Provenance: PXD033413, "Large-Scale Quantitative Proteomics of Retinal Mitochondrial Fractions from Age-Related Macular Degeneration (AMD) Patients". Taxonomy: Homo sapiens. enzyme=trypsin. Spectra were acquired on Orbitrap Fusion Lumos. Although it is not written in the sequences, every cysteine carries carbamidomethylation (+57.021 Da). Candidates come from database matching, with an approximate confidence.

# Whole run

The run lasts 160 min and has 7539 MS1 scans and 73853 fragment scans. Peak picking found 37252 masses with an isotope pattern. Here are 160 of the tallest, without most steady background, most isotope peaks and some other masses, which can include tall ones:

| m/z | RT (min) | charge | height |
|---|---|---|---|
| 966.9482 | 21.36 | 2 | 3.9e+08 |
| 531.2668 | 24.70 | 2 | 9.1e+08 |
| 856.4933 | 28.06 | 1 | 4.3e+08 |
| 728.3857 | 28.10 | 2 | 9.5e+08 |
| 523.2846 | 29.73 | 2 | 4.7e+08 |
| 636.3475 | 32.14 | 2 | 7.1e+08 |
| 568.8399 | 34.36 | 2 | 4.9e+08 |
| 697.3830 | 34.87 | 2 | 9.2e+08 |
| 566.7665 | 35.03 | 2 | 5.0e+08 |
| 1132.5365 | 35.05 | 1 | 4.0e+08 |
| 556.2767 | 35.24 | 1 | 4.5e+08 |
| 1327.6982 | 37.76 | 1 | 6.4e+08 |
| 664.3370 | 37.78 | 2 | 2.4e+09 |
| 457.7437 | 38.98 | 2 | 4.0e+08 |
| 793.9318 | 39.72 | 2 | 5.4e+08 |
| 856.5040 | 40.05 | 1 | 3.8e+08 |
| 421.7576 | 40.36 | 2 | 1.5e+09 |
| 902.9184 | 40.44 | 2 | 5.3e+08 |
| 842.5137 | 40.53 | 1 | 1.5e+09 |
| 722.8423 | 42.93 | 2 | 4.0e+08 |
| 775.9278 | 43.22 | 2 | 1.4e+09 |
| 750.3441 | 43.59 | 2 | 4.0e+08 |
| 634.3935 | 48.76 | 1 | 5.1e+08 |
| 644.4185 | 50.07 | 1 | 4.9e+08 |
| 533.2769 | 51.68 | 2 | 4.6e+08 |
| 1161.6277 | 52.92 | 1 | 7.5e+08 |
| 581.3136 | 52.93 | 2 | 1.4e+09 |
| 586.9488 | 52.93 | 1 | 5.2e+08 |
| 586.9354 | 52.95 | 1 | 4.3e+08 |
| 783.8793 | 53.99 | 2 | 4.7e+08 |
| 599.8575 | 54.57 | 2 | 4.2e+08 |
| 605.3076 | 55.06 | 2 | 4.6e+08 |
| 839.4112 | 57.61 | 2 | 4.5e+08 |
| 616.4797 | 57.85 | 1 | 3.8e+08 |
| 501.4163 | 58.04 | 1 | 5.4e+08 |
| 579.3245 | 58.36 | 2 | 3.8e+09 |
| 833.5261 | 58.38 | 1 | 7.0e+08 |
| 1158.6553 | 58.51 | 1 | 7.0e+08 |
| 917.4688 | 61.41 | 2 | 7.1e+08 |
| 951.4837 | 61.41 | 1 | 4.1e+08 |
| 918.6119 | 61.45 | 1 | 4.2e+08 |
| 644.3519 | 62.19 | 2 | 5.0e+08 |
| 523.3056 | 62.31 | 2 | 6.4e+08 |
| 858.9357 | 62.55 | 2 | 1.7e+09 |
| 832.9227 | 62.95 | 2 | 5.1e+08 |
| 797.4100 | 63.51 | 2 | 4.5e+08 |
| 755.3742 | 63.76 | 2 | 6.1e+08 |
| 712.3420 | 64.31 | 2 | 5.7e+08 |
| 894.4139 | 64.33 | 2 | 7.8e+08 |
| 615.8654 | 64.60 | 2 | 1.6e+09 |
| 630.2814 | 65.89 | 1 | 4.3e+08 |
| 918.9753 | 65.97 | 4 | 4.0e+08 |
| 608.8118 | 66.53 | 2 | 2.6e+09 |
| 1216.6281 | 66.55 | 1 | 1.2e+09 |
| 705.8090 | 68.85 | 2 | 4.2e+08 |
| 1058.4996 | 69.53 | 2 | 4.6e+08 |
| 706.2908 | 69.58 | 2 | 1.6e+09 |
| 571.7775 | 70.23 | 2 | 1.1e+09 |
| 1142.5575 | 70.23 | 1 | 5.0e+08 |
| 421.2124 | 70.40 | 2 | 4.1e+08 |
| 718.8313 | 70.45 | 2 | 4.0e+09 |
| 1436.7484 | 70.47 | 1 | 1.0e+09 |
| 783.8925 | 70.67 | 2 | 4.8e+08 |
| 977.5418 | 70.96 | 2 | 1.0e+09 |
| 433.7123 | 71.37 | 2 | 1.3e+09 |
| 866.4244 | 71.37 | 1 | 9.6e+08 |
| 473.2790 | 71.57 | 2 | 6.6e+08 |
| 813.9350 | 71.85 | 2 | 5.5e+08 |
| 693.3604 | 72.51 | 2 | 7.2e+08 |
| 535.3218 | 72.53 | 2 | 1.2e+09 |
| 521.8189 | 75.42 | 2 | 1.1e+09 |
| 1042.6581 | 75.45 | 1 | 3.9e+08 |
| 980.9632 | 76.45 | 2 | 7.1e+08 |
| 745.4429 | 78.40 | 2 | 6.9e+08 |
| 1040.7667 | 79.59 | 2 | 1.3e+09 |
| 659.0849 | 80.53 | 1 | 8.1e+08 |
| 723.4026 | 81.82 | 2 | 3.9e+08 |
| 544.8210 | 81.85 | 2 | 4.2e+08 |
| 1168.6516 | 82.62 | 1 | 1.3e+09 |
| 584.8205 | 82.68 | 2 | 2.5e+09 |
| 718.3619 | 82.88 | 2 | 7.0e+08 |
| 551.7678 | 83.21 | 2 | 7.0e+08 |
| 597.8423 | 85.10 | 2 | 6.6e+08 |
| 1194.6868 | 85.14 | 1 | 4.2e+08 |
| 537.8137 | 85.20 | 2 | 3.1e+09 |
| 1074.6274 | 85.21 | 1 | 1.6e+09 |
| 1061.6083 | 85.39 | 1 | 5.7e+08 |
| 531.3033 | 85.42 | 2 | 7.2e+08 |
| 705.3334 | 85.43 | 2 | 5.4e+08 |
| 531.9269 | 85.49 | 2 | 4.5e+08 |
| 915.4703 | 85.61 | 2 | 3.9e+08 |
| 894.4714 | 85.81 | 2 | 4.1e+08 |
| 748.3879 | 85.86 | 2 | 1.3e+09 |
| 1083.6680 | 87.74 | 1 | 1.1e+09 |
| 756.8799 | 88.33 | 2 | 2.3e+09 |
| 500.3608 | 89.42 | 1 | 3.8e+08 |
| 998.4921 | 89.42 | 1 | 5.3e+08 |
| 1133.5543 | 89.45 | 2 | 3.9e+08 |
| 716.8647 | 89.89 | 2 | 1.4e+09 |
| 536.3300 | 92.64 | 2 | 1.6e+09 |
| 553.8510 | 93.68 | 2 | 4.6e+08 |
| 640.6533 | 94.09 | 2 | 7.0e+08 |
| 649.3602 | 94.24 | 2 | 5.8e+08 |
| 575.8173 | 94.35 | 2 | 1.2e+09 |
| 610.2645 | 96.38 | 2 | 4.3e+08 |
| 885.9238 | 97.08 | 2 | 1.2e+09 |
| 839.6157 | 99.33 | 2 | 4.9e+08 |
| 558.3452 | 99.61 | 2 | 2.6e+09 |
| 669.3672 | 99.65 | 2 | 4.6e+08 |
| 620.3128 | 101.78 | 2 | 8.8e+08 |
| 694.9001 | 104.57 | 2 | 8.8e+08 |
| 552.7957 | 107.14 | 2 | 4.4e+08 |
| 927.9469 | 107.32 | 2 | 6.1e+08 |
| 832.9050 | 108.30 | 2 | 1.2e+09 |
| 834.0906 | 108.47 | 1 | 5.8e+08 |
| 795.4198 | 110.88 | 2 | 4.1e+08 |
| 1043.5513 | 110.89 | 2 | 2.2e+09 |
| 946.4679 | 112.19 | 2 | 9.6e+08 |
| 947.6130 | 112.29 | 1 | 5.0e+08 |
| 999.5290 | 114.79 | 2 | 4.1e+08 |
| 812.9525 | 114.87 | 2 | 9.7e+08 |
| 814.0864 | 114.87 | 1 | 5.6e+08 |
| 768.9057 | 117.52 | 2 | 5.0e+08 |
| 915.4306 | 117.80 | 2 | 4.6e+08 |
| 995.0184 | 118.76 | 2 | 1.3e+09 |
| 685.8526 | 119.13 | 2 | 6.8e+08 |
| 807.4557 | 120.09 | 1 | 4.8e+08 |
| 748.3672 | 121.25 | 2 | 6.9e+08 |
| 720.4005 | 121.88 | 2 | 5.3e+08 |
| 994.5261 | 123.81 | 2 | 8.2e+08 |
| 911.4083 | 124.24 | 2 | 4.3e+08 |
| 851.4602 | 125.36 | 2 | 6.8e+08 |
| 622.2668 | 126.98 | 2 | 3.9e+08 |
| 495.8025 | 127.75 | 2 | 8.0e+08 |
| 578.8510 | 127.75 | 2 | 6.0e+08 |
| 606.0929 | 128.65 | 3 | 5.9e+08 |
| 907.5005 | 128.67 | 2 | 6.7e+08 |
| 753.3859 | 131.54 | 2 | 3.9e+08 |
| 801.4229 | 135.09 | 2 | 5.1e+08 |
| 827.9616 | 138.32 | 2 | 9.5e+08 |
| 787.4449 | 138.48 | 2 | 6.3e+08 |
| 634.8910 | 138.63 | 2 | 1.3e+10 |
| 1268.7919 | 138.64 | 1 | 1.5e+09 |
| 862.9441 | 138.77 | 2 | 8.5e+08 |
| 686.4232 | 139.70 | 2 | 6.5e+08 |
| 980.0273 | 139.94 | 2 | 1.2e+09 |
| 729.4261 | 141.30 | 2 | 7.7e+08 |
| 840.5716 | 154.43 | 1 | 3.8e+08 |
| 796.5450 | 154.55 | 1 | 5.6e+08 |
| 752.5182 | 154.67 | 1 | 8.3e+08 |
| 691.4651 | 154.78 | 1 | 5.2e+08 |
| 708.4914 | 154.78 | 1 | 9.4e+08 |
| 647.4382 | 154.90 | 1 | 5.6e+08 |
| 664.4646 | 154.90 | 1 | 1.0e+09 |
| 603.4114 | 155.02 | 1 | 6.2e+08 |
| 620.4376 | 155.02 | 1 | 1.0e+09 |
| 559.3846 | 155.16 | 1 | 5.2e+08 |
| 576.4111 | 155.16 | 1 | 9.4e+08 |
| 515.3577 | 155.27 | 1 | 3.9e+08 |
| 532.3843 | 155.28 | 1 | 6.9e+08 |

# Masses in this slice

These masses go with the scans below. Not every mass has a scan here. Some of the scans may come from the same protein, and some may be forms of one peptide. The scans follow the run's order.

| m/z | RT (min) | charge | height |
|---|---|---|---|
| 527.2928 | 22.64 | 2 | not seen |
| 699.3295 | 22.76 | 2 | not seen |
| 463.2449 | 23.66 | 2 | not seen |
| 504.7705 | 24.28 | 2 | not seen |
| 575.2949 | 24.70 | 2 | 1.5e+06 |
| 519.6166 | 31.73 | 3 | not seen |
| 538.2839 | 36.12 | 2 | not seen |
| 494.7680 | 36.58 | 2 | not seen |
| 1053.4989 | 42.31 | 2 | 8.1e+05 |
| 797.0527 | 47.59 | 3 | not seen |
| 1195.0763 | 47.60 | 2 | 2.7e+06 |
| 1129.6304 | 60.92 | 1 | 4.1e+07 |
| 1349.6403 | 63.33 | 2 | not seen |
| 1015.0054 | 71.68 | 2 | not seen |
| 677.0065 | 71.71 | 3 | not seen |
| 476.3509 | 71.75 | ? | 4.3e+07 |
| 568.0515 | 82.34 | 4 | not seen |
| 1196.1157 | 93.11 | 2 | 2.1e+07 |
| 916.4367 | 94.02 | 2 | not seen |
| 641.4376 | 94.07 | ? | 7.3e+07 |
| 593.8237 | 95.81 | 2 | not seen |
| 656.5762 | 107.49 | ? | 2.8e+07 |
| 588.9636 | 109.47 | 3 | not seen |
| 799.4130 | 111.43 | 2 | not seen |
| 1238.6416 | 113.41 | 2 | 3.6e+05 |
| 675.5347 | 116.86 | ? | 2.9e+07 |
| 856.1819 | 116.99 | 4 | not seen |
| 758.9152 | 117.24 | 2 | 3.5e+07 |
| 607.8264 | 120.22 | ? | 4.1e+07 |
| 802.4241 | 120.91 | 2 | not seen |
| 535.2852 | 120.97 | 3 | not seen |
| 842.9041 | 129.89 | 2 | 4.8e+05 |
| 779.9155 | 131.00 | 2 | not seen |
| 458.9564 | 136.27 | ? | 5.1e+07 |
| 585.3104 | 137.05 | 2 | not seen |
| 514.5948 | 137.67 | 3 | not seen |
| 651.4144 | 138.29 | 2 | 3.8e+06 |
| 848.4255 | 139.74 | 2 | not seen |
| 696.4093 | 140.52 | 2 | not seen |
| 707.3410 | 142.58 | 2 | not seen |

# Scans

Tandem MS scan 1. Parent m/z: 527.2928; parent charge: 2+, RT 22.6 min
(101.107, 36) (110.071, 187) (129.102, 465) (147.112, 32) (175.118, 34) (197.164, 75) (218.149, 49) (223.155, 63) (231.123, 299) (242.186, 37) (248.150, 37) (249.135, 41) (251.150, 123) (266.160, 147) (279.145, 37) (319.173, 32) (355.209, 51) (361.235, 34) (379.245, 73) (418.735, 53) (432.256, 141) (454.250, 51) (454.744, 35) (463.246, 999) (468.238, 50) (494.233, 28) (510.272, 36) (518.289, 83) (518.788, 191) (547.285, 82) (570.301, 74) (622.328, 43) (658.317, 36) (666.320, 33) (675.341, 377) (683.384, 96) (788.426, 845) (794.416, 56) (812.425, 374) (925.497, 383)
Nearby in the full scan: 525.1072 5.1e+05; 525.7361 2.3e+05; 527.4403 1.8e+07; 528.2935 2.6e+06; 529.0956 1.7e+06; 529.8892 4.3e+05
Best match: KHLQDLSGR 99%
Assignments:
175.118: y1
319.173: y3
432.256: y4
547.285: y5
675.341: y6
788.426: y7
463.246: y8++
266.160: b2
379.245: b3
622.328: b5
658.317: y6-NH3
248.150: b2-H2O
249.135: b2-NH3
361.235: b3-H2O
101.107: a1
518.289: prec-H2O++
223.155: internal HL-CO
251.150: internal HL
494.233: internal HLQD
110.071: imm H
Apparently also in the isolation window: KIEISQHAK (2+), giving y1 147.112, y2 218.149, b2 242.186, y3 355.209, y5 570.301, y6 683.384, y7 812.425

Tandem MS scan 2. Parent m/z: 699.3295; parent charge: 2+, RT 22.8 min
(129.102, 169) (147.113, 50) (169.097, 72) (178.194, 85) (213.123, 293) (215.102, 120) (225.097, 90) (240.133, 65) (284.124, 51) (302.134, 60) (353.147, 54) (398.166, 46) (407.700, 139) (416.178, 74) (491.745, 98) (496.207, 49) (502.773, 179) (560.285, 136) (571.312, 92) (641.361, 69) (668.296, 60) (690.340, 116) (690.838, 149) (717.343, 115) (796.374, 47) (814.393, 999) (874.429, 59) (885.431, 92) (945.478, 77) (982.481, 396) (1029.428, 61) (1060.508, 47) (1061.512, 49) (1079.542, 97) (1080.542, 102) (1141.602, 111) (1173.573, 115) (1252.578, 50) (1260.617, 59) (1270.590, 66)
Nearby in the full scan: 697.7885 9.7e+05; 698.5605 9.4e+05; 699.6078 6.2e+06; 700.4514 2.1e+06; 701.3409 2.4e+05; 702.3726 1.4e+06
Best match: VDSNPAPPESQEK 99%
Assignments:
147.113: y1
717.343: y6
814.393: y7
407.700: y7++
885.431: y8
982.481: y9
491.745: y9++
215.102: b2
302.134: b3
416.178: b4
129.102: y1-H2O
284.124: b3-H2O
398.166: b4-H2O
496.207: b5-NH3
169.097: internal PA

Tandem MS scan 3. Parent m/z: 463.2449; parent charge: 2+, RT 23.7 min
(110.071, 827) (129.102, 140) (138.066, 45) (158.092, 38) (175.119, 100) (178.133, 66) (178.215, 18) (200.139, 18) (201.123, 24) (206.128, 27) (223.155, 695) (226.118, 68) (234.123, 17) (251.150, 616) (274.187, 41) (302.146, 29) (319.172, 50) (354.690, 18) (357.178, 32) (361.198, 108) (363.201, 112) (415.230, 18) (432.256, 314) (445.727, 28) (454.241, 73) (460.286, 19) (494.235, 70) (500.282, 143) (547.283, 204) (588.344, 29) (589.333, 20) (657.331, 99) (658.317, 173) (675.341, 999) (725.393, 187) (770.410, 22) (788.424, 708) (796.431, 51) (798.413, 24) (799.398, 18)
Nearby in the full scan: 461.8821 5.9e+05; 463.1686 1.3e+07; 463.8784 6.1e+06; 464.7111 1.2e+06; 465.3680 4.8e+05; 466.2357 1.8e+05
Compared with scan 1, the neutral mass is about 128.10 Da lighter. The peaks in common include that scan's y1, y3, y4, y5, y6 and y7. Shifted by that mass: that scan's b3 to 251.150 (b2 here), b5 to 494.235 (b4 here).
Best match: HLQDLSGR 99%
Assignments:
175.119: y1
319.172: y3
432.256: y4
547.283: y5
675.341: y6
788.424: y7
251.150: b2
494.235: b4
158.092: y1-NH3
302.146: y3-NH3
415.230: y4-NH3
657.331: y6-H2O
658.317: y6-NH3
770.410: y7-H2O
361.198: b3-H2O
223.155: a2
454.241: prec-H2O++
201.123: internal LS
357.178: internal LQD
110.071: imm H

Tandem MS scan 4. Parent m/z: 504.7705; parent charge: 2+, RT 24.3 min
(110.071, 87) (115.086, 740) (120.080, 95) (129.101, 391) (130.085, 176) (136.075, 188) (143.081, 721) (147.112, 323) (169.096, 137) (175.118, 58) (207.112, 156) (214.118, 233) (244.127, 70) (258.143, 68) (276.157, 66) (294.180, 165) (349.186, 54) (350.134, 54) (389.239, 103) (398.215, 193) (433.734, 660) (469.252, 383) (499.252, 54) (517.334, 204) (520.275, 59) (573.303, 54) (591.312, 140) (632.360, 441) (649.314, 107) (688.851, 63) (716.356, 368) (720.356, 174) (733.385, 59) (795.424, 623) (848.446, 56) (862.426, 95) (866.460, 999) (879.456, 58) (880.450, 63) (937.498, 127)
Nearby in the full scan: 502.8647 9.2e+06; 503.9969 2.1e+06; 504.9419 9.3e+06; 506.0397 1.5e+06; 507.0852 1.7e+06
Best match: AAAYDKLEK 99%
Assignments:
147.112: y1
276.157: y2
389.239: y3
517.334: y4
632.360: y5
795.424: y6
398.215: y6++
866.460: y7
433.734: y7++
937.498: y8
469.252: y8++
143.081: b2
214.118: b3
733.385: b7
862.426: b8
129.101: y1-H2O
130.085: y1-NH3
258.143: y2-H2O
848.446: y7-H2O
716.356: b7-NH3
115.086: a2
244.127: internal DK
350.134: internal AYD
520.275: internal YDKL
136.075: imm Y

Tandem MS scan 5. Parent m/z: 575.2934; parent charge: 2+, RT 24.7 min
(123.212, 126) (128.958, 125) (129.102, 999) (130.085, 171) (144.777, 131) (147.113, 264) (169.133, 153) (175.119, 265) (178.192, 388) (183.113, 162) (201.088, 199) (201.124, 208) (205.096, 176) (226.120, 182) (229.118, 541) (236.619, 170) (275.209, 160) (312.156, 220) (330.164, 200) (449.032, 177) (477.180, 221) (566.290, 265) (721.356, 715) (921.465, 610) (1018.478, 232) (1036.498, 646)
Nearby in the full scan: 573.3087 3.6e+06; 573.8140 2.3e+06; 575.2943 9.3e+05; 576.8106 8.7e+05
Best match: IDTVMEEGKK 99%
Assignments:
147.113: y1
275.209: y2
721.356: y6
921.465: y8
1036.498: y9
229.118: b2
330.164: b3
129.102: y1-H2O
130.085: y1-NH3
1018.478: y9-H2O
312.156: b3-H2O
201.124: a2
566.290: prec-H2O++

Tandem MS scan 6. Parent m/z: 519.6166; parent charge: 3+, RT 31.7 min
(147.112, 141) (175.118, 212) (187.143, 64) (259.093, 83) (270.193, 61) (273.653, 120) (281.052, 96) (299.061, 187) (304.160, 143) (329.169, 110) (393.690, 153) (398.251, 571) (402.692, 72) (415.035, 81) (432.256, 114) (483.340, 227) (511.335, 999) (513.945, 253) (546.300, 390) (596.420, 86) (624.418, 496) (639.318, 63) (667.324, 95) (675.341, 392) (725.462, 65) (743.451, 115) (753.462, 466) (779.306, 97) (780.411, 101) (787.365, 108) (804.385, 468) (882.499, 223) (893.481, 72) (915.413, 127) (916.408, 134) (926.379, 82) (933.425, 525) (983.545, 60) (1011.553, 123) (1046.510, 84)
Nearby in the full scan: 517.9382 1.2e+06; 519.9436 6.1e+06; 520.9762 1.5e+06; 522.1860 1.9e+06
Best match: RLQLLEEENKER 99%
Assignments:
175.118: y1
304.160: y2
432.256: y3
546.300: y4
273.653: y4++
675.341: y5
804.385: y6
402.692: y6++
933.425: y7
1046.510: y8
270.193: b2
398.251: b3
511.335: b4
624.418: b5
753.462: b6
882.499: b7
1011.553: b8
329.169: y5-H2O++
393.690: y6-H2O++
915.413: y7-H2O
916.408: y7-NH3
483.340: a4
596.420: a5
725.462: a6
983.545: a8
513.945: prec-NH3+++
259.093: internal EE

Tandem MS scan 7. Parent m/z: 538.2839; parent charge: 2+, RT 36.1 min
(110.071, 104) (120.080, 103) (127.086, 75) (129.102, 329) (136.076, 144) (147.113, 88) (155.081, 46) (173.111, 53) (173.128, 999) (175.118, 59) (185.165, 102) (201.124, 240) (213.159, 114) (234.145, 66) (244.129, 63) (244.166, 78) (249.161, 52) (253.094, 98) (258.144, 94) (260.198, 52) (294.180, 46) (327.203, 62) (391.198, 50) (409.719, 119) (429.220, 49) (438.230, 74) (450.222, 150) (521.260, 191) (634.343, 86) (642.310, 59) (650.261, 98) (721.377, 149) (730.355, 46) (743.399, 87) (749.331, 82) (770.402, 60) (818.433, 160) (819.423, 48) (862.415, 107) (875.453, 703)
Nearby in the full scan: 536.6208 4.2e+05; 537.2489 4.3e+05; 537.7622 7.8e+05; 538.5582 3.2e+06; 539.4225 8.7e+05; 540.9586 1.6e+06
Best match: SLGPSLATDKS 99%
Assignments:
234.145: y2
450.222: y4
521.260: y5
634.343: y6
721.377: y7
818.433: y8
409.719: y8++
875.453: y9
438.230: y9++
201.124: b2
258.144: b3
429.220: y9-H2O++
173.128: a2
127.086: internal GP-CO
155.081: internal GP
244.129: internal DK

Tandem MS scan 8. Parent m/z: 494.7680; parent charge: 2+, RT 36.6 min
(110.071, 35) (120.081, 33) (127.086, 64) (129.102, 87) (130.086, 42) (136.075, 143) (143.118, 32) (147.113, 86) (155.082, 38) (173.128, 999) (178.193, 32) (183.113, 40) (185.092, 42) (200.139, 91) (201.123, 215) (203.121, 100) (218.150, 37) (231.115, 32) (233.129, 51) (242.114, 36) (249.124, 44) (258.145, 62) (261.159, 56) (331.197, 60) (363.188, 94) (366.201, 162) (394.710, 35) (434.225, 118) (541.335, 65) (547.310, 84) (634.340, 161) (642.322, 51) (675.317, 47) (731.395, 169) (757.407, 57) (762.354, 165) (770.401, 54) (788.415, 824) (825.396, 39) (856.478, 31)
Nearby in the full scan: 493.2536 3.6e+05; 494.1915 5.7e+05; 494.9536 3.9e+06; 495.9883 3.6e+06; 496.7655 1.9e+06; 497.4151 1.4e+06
Compared with scan 7, this peptide measures about 87.03 Da lighter. Shared peaks include that scan's b2 and b3. Moved by the same mass: that scan's y2 to 147.113 (y1 here), y4 to 363.188 (y3 here), y5 to 434.225 (y4 here), y6 to 547.310 (y5 here), y7 to 634.340 (y6 here).
Best match: SLGPSLATDK 99%
Assignments:
147.113: y1
363.188: y3
434.225: y4
547.310: y5
634.340: y6
731.395: y7
366.201: y7++
788.415: y8
394.710: y8++
201.123: b2
258.145: b3
129.102: y1-H2O
130.086: y1-NH3
770.401: y8-H2O
183.113: b2-H2O
173.128: a2
127.086: internal GP-CO
155.082: internal GP
185.092: internal PS
242.114: internal GPS

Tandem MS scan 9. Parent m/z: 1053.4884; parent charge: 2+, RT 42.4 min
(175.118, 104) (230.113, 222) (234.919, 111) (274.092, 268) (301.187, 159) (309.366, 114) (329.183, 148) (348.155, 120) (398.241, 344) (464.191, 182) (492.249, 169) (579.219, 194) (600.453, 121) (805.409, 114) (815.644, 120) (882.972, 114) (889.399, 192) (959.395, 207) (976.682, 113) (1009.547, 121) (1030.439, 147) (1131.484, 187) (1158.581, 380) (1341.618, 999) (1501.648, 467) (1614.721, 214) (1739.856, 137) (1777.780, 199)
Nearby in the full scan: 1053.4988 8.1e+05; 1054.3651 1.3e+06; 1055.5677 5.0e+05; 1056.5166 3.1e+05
Best match: TGAVYLCPLTAHKDDCER 99%
Assignments:
175.118: y1
464.191: y3
579.219: y4
959.395: y7
1030.439: y8
1131.484: y9
1341.618: y11
1501.648: y12
1614.721: y13
1777.780: y14
889.399: y14++
230.113: b3
329.183: b4
492.249: b5
301.187: a4

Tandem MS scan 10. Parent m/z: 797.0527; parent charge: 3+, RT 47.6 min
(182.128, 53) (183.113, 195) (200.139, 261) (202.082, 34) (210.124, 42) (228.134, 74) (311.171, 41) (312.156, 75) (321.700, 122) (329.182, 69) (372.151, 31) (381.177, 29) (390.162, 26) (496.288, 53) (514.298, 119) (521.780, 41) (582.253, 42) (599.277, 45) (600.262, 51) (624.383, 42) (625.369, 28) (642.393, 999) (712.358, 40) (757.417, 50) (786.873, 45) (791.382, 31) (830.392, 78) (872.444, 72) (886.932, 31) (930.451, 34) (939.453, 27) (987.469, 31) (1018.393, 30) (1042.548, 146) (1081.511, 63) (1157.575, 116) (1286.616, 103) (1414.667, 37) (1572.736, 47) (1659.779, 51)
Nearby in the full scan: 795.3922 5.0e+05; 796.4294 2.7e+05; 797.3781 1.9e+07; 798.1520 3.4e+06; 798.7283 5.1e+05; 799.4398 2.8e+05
Best match: QVTSNSLSGTQEDGLDDPRLEK 99%
Assignments:
642.393: y5
321.700: y5++
757.417: y6
872.444: y7
1042.548: y9
521.780: y9++
1157.575: y10
1286.616: y11
1414.667: y12
1572.736: y14
786.873: y14++
1659.779: y15
830.392: y15++
886.932: y16++
930.451: y17++
987.469: y18++
1081.511: y20++
228.134: b2
329.182: b3
624.383: y5-H2O
625.369: y5-NH3
210.124: b2-H2O
311.171: b3-H2O
312.156: b3-NH3
599.277: b6-H2O
600.262: b6-NH3
712.358: b7-H2O
200.139: a2
791.382: prec-NH3+++
202.082: internal SN
390.162: internal TSNS
496.288: internal PRLE

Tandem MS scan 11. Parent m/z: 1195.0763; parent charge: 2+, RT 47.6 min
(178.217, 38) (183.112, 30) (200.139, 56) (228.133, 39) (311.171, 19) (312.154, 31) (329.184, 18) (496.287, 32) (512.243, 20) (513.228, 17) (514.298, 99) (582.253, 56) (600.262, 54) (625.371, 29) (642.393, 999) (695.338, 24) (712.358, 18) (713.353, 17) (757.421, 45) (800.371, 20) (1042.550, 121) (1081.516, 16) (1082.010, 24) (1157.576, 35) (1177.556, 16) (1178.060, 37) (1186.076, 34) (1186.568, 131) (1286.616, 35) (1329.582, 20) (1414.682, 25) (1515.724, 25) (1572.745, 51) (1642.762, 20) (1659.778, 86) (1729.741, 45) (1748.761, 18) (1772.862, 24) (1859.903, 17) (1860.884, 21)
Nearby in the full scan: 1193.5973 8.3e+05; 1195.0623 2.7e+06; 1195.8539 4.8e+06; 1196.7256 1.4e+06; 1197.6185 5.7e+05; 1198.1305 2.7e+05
The same neutral mass as scan 10, in a different charge state and at about the same time. Recurring here: that scan's y6, y9, y10, y11, y12, y14, y15 and y20++.
Best match: QVTSNSLSGTQEDGLDDPRLEK 99%
Assignments:
642.393: y5
757.421: y6
1042.550: y9
1157.576: y10
1286.616: y11
1414.682: y12
1515.724: y13
1572.745: y14
1659.778: y15
1772.862: y16
1859.903: y17
1081.516: y20++
228.133: b2
329.184: b3
625.371: y5-NH3
1642.762: y15-NH3
311.171: b3-H2O
312.154: b3-NH3
512.243: b5-H2O
513.228: b5-NH3
600.262: b6-NH3
712.358: b7-H2O
713.353: b7-NH3
800.371: b8-NH3
1329.582: b13-H2O
1729.741: b17-H2O
200.139: a2
1186.076: prec-H2O++
1186.568: prec-NH3++
496.287: internal PRLE
1082.010: y20++ isotope

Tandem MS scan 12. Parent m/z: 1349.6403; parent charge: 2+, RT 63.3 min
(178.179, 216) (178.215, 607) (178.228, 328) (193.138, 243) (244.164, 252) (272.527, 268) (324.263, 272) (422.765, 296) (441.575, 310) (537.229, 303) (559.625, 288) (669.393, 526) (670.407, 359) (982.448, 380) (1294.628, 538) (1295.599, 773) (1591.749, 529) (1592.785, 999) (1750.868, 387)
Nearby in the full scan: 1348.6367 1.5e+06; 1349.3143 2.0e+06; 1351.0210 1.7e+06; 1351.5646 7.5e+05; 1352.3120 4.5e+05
Best match: no reliable match

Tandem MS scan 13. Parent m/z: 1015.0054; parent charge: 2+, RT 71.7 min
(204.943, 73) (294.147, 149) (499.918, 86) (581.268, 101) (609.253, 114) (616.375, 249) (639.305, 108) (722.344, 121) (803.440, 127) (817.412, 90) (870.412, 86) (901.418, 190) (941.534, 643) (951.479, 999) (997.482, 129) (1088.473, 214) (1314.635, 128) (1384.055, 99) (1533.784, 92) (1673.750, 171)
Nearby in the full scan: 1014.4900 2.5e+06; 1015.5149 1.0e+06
Best match: VKKDDEEEDPLDQLISR 90%
Assignments:
616.375: y5
941.534: y8
1314.635: y11
722.344: y12++
1673.750: y14
901.418: y15++
1088.473: b9

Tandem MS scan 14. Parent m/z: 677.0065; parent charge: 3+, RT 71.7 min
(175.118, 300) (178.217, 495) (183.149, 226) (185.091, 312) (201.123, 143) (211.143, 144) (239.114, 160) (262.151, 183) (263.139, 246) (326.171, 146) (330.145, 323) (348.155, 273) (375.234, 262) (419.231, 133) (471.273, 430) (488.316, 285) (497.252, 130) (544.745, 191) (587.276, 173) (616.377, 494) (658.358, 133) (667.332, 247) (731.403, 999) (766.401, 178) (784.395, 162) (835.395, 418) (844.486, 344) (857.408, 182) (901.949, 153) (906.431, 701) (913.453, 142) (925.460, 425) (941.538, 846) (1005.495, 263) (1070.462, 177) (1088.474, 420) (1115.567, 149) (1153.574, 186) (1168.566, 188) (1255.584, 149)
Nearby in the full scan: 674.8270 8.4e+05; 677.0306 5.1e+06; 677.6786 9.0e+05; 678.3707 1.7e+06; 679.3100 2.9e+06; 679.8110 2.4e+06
The same neutral mass as scan 13, at another charge and at about the same time. The peaks in common include that scan's b9, y5 and y8.
Best match: VKKDDEEEDPLDQLISR 99%
Assignments:
175.118: y1
262.151: y2
375.234: y3
488.316: y4
616.377: y5
731.403: y6
844.486: y7
941.538: y8
471.273: y8++
1088.474: b9
544.745: b9++
211.143: b2-NH3
1070.462: b9-H2O
201.123: internal IS
326.171: internal DPL

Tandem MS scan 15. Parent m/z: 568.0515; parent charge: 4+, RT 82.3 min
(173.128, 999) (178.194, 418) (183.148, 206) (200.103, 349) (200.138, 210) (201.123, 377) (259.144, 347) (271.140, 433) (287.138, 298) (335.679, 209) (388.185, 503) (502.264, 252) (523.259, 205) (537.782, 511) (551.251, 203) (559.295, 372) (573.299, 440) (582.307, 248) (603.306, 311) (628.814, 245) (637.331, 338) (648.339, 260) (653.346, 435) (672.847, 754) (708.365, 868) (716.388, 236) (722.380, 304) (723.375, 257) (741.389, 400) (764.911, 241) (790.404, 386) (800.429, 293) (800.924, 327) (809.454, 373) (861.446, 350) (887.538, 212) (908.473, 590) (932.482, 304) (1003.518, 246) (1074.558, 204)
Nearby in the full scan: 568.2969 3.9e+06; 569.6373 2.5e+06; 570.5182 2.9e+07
Best match: TVAAQAQALAAQAAAAAHAAQAHR 99%
Assignments:
582.307: y5
653.346: y6
790.404: y7
861.446: y8
932.482: y9
1003.518: y10
502.264: y10++
1074.558: y11
537.782: y11++
573.299: y12++
637.331: y13++
672.847: y14++
708.365: y15++
764.911: y16++
800.429: y17++
201.123: b2
741.389: b8
628.814: y13-NH3++
908.473: b10-NH3
173.128: a2
200.103: internal AQ
271.140: internal AAQ
800.924: y17++ isotope

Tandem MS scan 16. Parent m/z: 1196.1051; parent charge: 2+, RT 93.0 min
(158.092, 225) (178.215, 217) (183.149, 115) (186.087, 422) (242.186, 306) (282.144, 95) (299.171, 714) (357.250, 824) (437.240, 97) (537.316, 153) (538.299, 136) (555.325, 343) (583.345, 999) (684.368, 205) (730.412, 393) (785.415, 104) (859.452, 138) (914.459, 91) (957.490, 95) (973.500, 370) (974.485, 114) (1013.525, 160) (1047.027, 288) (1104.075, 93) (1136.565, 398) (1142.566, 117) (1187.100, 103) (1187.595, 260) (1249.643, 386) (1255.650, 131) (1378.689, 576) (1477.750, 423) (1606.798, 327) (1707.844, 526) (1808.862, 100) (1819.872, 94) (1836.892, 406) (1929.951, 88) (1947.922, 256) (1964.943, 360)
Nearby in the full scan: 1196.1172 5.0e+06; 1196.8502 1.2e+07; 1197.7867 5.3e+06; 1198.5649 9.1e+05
Best match: NALKQETEVELYNEFPEPIK 99%
Assignments:
357.250: y3
583.345: y5
730.412: y6
859.452: y7
973.500: y8
1136.565: y9
1249.643: y10
1378.689: y11
1477.750: y12
1606.798: y13
1707.844: y14
1836.892: y15
1964.943: y16
1047.027: y17++
186.087: b2
299.171: b3
555.325: b5
684.368: b6
785.415: b7
914.459: b8
1013.525: b9
1142.566: b10
1255.650: b11
1808.862: b15
242.186: y2-H2O
1819.872: y15-NH3
1947.922: y16-NH3
282.144: b3-NH3
537.316: b5-H2O
538.299: b5-NH3
158.092: a2
1187.100: prec-H2O++
1187.595: prec-NH3++
437.240: internal PEPI

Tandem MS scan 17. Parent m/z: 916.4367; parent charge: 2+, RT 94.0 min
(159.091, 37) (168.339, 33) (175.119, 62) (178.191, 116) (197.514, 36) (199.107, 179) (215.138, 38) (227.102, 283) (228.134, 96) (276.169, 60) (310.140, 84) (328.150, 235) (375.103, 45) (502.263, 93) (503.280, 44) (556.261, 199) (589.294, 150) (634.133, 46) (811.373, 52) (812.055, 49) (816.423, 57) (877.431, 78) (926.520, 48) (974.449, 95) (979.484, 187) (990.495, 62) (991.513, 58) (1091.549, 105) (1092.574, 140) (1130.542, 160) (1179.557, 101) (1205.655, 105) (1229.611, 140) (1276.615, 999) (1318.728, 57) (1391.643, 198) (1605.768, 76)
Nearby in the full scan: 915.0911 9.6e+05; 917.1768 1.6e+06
Best match: PETLDPAEYNISPETR 99%
Assignments:
175.119: y1
276.169: y2
502.263: y4
589.294: y5
816.423: y7
979.484: y8
1179.557: y10
1276.615: y11
1391.643: y12
1605.768: y14
227.102: b2
328.150: b3
556.261: b5
310.140: b3-H2O
199.107: a2
215.138: internal TL
228.134: internal NI

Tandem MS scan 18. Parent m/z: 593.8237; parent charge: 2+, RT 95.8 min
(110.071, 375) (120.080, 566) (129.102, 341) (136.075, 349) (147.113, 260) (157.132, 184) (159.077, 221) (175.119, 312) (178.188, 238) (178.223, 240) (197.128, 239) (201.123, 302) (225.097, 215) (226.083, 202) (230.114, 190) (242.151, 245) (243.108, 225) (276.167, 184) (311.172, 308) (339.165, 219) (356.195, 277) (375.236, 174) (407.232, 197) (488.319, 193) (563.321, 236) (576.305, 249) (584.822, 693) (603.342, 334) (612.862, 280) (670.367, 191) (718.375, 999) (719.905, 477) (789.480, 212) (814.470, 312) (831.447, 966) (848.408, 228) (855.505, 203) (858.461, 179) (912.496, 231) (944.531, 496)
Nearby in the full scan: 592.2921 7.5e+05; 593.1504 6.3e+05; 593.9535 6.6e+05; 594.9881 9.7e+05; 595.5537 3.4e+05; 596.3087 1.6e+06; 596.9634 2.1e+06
Best match: QNLLDDLVTR 99%
Assignments:
175.119: y1
276.167: y2
375.236: y3
488.319: y4
603.342: y5
718.375: y6
831.447: y7
944.531: y8
243.108: b2
356.195: b3
407.232: y7-H2O++
225.097: b2-H2O
226.083: b2-NH3
339.165: b3-NH3
584.822: prec-H2O++
201.123: internal VT

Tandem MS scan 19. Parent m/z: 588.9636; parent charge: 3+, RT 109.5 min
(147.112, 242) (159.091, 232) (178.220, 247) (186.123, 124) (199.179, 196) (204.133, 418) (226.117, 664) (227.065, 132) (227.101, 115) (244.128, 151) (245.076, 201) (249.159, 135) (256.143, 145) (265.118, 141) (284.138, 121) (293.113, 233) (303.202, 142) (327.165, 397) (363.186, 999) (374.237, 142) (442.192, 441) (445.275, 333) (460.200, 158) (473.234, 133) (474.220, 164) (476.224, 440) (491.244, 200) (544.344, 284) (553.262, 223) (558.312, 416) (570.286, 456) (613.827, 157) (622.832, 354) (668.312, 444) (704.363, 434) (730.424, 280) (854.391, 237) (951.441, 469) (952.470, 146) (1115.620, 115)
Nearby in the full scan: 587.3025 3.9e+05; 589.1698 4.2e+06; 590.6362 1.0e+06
Best match: EDLYEAADKWVAAVGK 99%
Assignments:
147.112: y1
204.133: y2
303.202: y3
374.237: y4
445.275: y5
544.344: y6
730.424: y7
1115.620: y11
558.312: y11++
622.832: y12++
704.363: y13++
245.076: b2
186.123: y2-H2O
613.827: y12-H2O++
227.065: b2-H2O
159.091: imm W

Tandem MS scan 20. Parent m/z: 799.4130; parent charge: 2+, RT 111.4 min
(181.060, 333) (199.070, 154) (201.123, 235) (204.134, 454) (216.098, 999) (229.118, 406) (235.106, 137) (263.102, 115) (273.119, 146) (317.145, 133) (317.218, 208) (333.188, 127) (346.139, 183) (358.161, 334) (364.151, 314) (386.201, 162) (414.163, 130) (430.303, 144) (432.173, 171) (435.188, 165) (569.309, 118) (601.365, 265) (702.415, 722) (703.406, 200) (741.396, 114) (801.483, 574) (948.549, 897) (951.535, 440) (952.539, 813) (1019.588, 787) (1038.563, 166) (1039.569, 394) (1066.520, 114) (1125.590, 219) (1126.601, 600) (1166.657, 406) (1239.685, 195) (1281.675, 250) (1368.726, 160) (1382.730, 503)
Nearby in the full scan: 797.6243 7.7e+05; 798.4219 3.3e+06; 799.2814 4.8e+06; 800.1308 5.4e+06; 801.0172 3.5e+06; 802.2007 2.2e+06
Best match: SQTDFAFVTGNLIGK 99%
Assignments:
204.134: y2
317.218: y3
430.303: y4
601.365: y6
702.415: y7
801.483: y8
948.549: y9
1019.588: y10
1166.657: y11
1281.675: y12
1382.730: y13
216.098: b2
317.145: b3
432.173: b4
199.070: b2-NH3
414.163: b4-H2O
201.123: internal VT
235.106: internal DF-CO
263.102: internal DF
273.119: internal TGN
346.139: internal TDF-H2O
364.151: internal TDF
386.201: internal TGNL
435.188: internal TDFA

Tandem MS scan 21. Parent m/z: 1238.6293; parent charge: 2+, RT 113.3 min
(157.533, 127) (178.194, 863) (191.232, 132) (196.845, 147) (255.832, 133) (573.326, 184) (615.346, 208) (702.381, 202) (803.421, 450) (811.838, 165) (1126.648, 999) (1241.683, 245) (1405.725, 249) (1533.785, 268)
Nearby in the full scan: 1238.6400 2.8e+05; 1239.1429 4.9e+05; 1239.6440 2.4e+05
Best match: VSLANSNGTVEYDPLLTSPETLR 90%
Assignments:
615.346: y5
702.381: y6
803.421: y7
1126.648: y10
1241.683: y11
1533.785: y13

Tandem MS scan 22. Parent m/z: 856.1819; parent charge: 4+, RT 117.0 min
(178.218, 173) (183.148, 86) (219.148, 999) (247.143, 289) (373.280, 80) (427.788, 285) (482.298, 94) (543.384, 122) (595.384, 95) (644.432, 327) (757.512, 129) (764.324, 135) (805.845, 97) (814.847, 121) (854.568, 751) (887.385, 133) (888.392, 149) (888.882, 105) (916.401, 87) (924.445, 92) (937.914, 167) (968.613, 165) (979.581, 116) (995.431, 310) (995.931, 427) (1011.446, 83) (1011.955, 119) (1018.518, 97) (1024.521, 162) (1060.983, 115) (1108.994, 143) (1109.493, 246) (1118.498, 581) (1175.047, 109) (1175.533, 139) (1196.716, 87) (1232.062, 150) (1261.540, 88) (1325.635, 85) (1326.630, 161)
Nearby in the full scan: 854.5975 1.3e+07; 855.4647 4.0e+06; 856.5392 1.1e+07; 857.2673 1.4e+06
Best match: no confident match

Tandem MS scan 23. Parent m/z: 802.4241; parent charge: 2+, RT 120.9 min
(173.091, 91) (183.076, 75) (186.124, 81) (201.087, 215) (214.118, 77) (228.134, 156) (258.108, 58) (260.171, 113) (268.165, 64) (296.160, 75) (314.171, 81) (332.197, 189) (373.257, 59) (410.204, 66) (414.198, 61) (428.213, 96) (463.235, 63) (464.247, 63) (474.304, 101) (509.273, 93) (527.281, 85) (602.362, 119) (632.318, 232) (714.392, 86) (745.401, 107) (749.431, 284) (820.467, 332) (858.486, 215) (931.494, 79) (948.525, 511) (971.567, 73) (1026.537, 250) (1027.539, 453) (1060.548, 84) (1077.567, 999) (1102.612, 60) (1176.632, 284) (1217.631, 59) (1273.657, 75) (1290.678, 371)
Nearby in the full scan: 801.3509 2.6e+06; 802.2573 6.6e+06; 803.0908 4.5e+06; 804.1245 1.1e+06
Best match: EAINVEQAFQTIAR[Methyl] 90%
Assignments:
260.171: y2
373.257: y3
474.304: y4
602.362: y5
749.431: y6
820.467: y7
948.525: y8
1077.567: y9
1176.632: y10
1290.678: y11
201.087: b2
314.171: b3
428.213: b4
527.281: b5
931.494: y8-NH3
1060.548: y9-NH3
1273.657: y11-NH3
183.076: b2-H2O
296.160: b3-H2O
410.204: b4-H2O
509.273: b5-H2O
173.091: a2
186.124: internal NV-CO
214.118: internal NV
228.134: internal IN
258.108: internal EQ

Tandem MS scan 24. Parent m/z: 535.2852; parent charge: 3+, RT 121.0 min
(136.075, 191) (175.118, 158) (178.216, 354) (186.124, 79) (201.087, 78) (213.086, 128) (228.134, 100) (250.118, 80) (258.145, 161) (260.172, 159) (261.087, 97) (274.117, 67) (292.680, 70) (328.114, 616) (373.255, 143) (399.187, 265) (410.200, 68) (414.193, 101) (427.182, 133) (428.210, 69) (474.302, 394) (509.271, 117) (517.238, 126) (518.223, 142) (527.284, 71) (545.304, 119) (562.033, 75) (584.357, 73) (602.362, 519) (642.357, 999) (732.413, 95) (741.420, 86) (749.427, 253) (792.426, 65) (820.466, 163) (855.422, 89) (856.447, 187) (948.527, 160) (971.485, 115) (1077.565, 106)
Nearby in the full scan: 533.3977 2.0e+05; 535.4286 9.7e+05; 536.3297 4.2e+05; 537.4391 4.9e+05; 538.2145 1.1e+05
Best match: EAINVEQAFQTIAR[Methyl] 45%
Assignments:
260.172: y2
373.255: y3
474.302: y4
602.362: y5
749.427: y6
820.466: y7
948.527: y8
1077.565: y9
201.087: b2
428.210: b4
527.284: b5
855.422: b8
584.357: y5-H2O
292.680: y5-H2O++
410.200: b4-H2O
509.271: b5-H2O

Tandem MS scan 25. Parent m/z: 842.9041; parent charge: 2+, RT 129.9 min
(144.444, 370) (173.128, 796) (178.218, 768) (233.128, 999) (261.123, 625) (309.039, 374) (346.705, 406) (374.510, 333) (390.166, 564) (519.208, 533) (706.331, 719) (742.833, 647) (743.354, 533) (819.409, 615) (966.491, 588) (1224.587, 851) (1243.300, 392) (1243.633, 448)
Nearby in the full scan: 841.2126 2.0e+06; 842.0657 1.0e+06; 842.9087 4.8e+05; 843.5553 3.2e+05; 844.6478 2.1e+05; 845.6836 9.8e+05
Best match: SIPYEEFLGQGWMK 90%
Assignments:
706.331: y6
819.409: y7
966.491: y8
1224.587: y10
742.833: y12++
261.123: y2-NH3
173.128: a2
390.166: internal PYE
519.208: internal PYEE

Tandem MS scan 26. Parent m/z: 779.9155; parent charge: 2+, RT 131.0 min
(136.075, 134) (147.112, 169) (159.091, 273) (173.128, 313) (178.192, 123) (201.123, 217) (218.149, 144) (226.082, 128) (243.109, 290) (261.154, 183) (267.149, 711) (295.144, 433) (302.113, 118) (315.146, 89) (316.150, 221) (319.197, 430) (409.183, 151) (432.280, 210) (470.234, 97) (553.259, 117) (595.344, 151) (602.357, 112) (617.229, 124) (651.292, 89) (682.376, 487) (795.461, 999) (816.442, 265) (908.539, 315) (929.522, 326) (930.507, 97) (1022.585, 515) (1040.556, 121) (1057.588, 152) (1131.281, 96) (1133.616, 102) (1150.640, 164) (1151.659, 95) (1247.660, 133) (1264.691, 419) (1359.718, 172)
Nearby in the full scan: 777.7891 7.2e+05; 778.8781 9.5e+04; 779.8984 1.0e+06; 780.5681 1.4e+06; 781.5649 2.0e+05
Best match: FFNQNILSYITAK 99%
Assignments:
147.112: y1
218.149: y2
319.197: y3
432.280: y4
595.344: y5
682.376: y6
795.461: y7
908.539: y8
1022.585: y9
1150.640: y10
1264.691: y11
295.144: b2
409.183: b3
651.292: b5
201.123: y2-NH3
1133.616: y10-NH3
1247.660: y11-NH3
267.149: a2
243.109: internal NQ
470.234: internal NQNI
136.075: imm Y
Apparently also in the isolation window: SLDWQIDVDLLNK (2+), giving y2 261.154, b3 316.150, y7 816.442, y8 929.522, y9 1057.588

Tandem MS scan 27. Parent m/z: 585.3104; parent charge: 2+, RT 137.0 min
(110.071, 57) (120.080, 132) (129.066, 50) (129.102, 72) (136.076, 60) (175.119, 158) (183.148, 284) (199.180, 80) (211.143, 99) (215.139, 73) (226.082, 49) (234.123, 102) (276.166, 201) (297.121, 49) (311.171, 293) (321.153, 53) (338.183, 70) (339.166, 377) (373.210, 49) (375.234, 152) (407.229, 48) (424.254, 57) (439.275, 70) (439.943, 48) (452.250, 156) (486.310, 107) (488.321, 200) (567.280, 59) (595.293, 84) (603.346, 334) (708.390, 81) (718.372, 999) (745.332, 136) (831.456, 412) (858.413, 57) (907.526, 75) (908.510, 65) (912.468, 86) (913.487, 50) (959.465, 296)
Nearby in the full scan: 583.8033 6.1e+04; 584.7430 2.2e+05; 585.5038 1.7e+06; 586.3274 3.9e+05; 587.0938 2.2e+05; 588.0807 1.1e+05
Compared with scan 18, this peptide measures about 17.03 Da lighter. The peaks in common include scan 18's y1, y2, y3, y4, y5, y6 and y7. Shifted by that mass: scan 18's b2 to 226.082, b3 to 339.166.
Best match: [Gln->pyro-Glu]-QNLLDDLVTR 99%
Assignments:
175.119: y1
276.166: y2
375.234: y3
488.321: y4
603.346: y5
718.372: y6
831.456: y7
226.082: b2
339.166: b3
452.250: b4
567.280: b5
407.229: y7-H2O++
321.153: b3-H2O
311.171: a3
424.254: a4

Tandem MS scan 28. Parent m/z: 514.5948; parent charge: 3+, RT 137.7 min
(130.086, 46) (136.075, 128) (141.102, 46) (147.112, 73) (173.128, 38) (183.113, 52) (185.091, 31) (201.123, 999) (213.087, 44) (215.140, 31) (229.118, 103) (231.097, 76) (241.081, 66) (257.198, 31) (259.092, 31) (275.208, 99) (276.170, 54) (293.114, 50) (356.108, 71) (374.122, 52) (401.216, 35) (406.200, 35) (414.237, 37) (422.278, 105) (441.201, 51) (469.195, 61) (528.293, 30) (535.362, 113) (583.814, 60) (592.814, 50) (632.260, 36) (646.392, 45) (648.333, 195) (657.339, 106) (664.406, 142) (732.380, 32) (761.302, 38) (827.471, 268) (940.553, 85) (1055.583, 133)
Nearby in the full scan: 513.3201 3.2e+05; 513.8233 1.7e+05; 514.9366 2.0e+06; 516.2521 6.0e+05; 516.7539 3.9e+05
Best match: DLEEDLYELFKK 99%
Assignments:
147.112: y1
275.208: y2
422.278: y3
535.362: y4
664.406: y5
827.471: y6
414.237: y6++
940.553: y7
1055.583: y8
528.293: y8++
592.814: y9++
657.339: y10++
229.118: b2
130.086: y1-NH3
257.198: y2-H2O
646.392: y5-H2O
583.814: y9-H2O++
648.333: y10-H2O++
469.195: b4-H2O
201.123: a2
231.097: internal EE-CO
241.081: internal EE-H2O
259.092: internal EE
276.170: internal FK
293.114: internal YE
356.108: internal EED-H2O
374.122: internal EED
406.200: internal LYE
136.075: imm Y

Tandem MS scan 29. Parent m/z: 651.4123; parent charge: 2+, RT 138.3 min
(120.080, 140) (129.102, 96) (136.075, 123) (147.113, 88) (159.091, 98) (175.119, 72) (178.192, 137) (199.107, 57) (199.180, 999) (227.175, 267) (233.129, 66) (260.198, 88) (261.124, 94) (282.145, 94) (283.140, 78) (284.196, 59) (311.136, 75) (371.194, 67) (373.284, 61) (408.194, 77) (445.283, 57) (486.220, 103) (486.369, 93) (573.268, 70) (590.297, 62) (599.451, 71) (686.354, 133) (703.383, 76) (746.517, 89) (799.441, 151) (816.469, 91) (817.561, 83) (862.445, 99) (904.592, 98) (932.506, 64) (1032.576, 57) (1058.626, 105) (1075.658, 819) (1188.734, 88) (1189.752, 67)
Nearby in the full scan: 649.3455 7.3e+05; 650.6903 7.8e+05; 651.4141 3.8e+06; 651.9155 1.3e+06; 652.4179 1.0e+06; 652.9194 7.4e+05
Best match: IIGNSAFLLILK 99%
Assignments:
147.113: y1
260.198: y2
373.284: y3
486.369: y4
599.451: y5
746.517: y6
817.561: y7
904.592: y8
1075.658: y10
1188.734: y11
227.175: b2
284.196: b3
703.383: b7
816.469: b8
129.102: y1-H2O
1058.626: y10-NH3
686.354: b7-NH3
799.441: b8-NH3
199.180: a2
445.283: internal AFLL
120.080: imm F

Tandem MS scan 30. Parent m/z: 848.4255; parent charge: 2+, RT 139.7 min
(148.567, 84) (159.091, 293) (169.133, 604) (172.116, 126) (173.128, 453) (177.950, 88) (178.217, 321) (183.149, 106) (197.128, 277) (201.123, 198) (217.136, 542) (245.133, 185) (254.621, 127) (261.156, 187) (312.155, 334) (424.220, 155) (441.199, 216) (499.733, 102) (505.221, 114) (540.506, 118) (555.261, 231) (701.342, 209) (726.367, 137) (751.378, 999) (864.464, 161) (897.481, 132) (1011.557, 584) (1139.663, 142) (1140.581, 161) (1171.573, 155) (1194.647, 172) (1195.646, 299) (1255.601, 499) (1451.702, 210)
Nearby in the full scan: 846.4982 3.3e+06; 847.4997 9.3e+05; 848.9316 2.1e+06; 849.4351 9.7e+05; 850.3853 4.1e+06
Best match: MLPVDEFLPVMYNK 99%
Assignments:
261.156: y2
424.220: y3
555.261: y4
751.378: y6
864.464: y7
1140.581: y9
1255.601: y10
726.367: y12++
245.133: b2
217.136: a2
312.155: internal PVD
441.199: internal PVDE

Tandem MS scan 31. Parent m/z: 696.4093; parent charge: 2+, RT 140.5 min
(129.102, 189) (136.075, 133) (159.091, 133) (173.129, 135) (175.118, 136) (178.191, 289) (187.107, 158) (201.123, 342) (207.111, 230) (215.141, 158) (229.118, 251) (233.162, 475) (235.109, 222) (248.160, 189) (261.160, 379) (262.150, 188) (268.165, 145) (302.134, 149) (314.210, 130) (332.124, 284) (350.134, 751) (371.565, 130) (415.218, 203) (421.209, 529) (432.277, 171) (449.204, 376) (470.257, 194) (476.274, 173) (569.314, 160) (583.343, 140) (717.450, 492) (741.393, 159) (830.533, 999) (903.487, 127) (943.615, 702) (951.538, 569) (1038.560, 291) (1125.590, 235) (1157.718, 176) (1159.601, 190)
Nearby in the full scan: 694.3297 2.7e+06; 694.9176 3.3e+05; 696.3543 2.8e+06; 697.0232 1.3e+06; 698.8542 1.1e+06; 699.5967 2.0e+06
Best match: FSDVILATILATK 99%
Assignments:
248.160: y2
432.277: y4
717.450: y7
830.533: y8
943.615: y9
1157.718: y11
235.109: b2
350.134: b3
449.204: b4
129.102: y1-H2O
332.124: b3-H2O
207.111: a2
421.209: a4
215.141: internal TI
302.134: internal SDV
415.218: internal SDVI

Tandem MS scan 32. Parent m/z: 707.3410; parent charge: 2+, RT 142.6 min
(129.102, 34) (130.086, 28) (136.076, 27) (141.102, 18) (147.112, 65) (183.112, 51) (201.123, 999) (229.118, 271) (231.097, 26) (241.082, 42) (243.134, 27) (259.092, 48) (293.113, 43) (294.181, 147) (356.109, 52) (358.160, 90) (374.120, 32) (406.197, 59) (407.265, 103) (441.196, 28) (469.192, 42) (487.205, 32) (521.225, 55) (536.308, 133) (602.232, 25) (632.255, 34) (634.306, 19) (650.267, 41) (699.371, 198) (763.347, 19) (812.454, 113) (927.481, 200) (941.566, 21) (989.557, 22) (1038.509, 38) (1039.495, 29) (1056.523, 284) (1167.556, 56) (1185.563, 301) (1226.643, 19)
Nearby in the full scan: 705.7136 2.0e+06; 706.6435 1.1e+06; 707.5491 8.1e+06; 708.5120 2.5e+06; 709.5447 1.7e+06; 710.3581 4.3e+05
Compared with scan 28, this peptide measures about 128.10 Da lighter. The peaks in common include that scan's b2 and y1. Moved by the same mass: scan 28's y3 to 294.181 (y2 here), y4 to 407.265 (y3 here), y5 to 536.308 (y4 here), y6 to 699.371 (y5 here), y7 to 812.454 (y6 here).
Best match: DLEEDLYELFK 99%
Assignments:
147.112: y1
294.181: y2
407.265: y3
536.308: y4
699.371: y5
812.454: y6
927.481: y7
1056.523: y8
1185.563: y9
229.118: b2
358.160: b3
487.205: b4
602.232: b5
129.102: y1-H2O
130.086: y1-NH3
1038.509: y8-H2O
1039.495: y8-NH3
1167.556: y9-H2O
469.192: b4-H2O
201.123: a2
231.097: internal EE-CO
241.082: internal EE-H2O
243.134: internal LE
259.092: internal EE
293.113: internal YE
356.109: internal EED-H2O
374.120: internal EED
406.197: internal LYE
521.225: internal EDLY
136.076: imm Y

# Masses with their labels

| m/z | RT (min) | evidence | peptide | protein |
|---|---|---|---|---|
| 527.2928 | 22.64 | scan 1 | KHLQDLSGR | LRPAP1 |
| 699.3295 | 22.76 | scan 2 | VDSNPAPPESQEK | COX17 |
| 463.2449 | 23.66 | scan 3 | HLQDLSGR | LRPAP1 |
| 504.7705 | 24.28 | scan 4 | AAAYDKLEK | MYH11 |
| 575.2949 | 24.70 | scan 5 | IDTVMEEGKK | TRPM7 |
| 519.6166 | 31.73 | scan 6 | RLQLLEEENKER | MFF |
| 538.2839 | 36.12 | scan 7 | SLGPSLATDKS | TMX1 |
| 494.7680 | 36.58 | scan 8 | SLGPSLATDK | TMX1 |
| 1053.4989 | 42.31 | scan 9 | TGAVYLCPLTAHKDDCER | ITGA3 |
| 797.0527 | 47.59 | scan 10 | QVTSNSLSGTQEDGLDDPRLEK | LRPAP1 |
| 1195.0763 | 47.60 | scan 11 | QVTSNSLSGTQEDGLDDPRLEK | LRPAP1 |
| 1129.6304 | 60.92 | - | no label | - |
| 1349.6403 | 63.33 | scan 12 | no label | - |
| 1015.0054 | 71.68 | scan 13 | VKKDDEEEDPLDQLISR | COA4 |
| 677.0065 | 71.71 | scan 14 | VKKDDEEEDPLDQLISR | COA4 |
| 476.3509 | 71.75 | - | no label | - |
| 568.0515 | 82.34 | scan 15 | TVAAQAQALAAQAAAAAHAAQAHR | PI4K2A |
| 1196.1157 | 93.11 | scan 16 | NALKQETEVELYNEFPEPIK | RAB7A |
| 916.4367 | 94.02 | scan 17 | PETLDPAEYNISPETR | NDUFB4 |
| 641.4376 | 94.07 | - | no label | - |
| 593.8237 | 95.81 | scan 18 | QNLLDDLVTR | STX8 |
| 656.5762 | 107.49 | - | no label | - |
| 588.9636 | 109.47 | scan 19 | EDLYEAADKWVAAVGK | PTGES2 |
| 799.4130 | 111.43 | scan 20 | SQTDFAFVTGNLIGK | PAFAH2 |
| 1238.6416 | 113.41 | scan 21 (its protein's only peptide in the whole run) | VSLANSNGTVEYDPLLTSPETLR | ATP7A (rests on one peptide) |
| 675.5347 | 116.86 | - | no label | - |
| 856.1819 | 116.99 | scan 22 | no label | - |
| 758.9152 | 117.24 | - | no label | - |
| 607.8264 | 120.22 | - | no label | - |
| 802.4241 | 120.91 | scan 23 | EAINVEQAFQTIAR[Methyl] | RAB7A |
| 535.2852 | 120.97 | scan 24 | EAINVEQAFQTIAR[Methyl] (only a guess) | RAB7A, if the peptide is right |
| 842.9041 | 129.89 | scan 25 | SIPYEEFLGQGWMK | RASGRF2 |
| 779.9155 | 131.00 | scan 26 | FFNQNILSYITAK | STRIP2 |
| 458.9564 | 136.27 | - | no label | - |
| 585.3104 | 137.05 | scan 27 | [Gln->pyro-Glu]-QNLLDDLVTR | STX8 |
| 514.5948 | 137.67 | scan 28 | DLEEDLYELFKK | PI4K2A |
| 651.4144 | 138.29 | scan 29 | IIGNSAFLLILK | MAN2A1 |
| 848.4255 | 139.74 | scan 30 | MLPVDEFLPVMYNK | COLGALT2 |
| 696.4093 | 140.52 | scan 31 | FSDVILATILATK | NPRL3 |
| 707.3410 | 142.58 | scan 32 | DLEEDLYELFK | PI4K2A |

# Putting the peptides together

- Scans 1, 3, 10 and 11: 3 peptides of Alpha-2-macroglobulin receptor-associated protein (LRPAP1, P30533). These scans cover residues 132-153 and 340-348 of its 357 residues.
- Scans 7 and 8: 2 peptides of Thioredoxin-related transmembrane protein 1 (TMX1, Q9H3N1). These scans cover residues 270-280 of its 280 residues.
- Scans 15, 28 and 32: 3 peptides of Phosphatidylinositol 4-kinase type 2-alpha (PI4K2A, Q9BTU6). These scans cover residues 76-99 and 396-407 of its 479 residues.
- Scans 16 and 23: 2 peptides of Ras-related protein Rab-7a (RAB7A, P51149). These scans cover residues 158-191 of its 207 residues. Scan 24 may belong here too.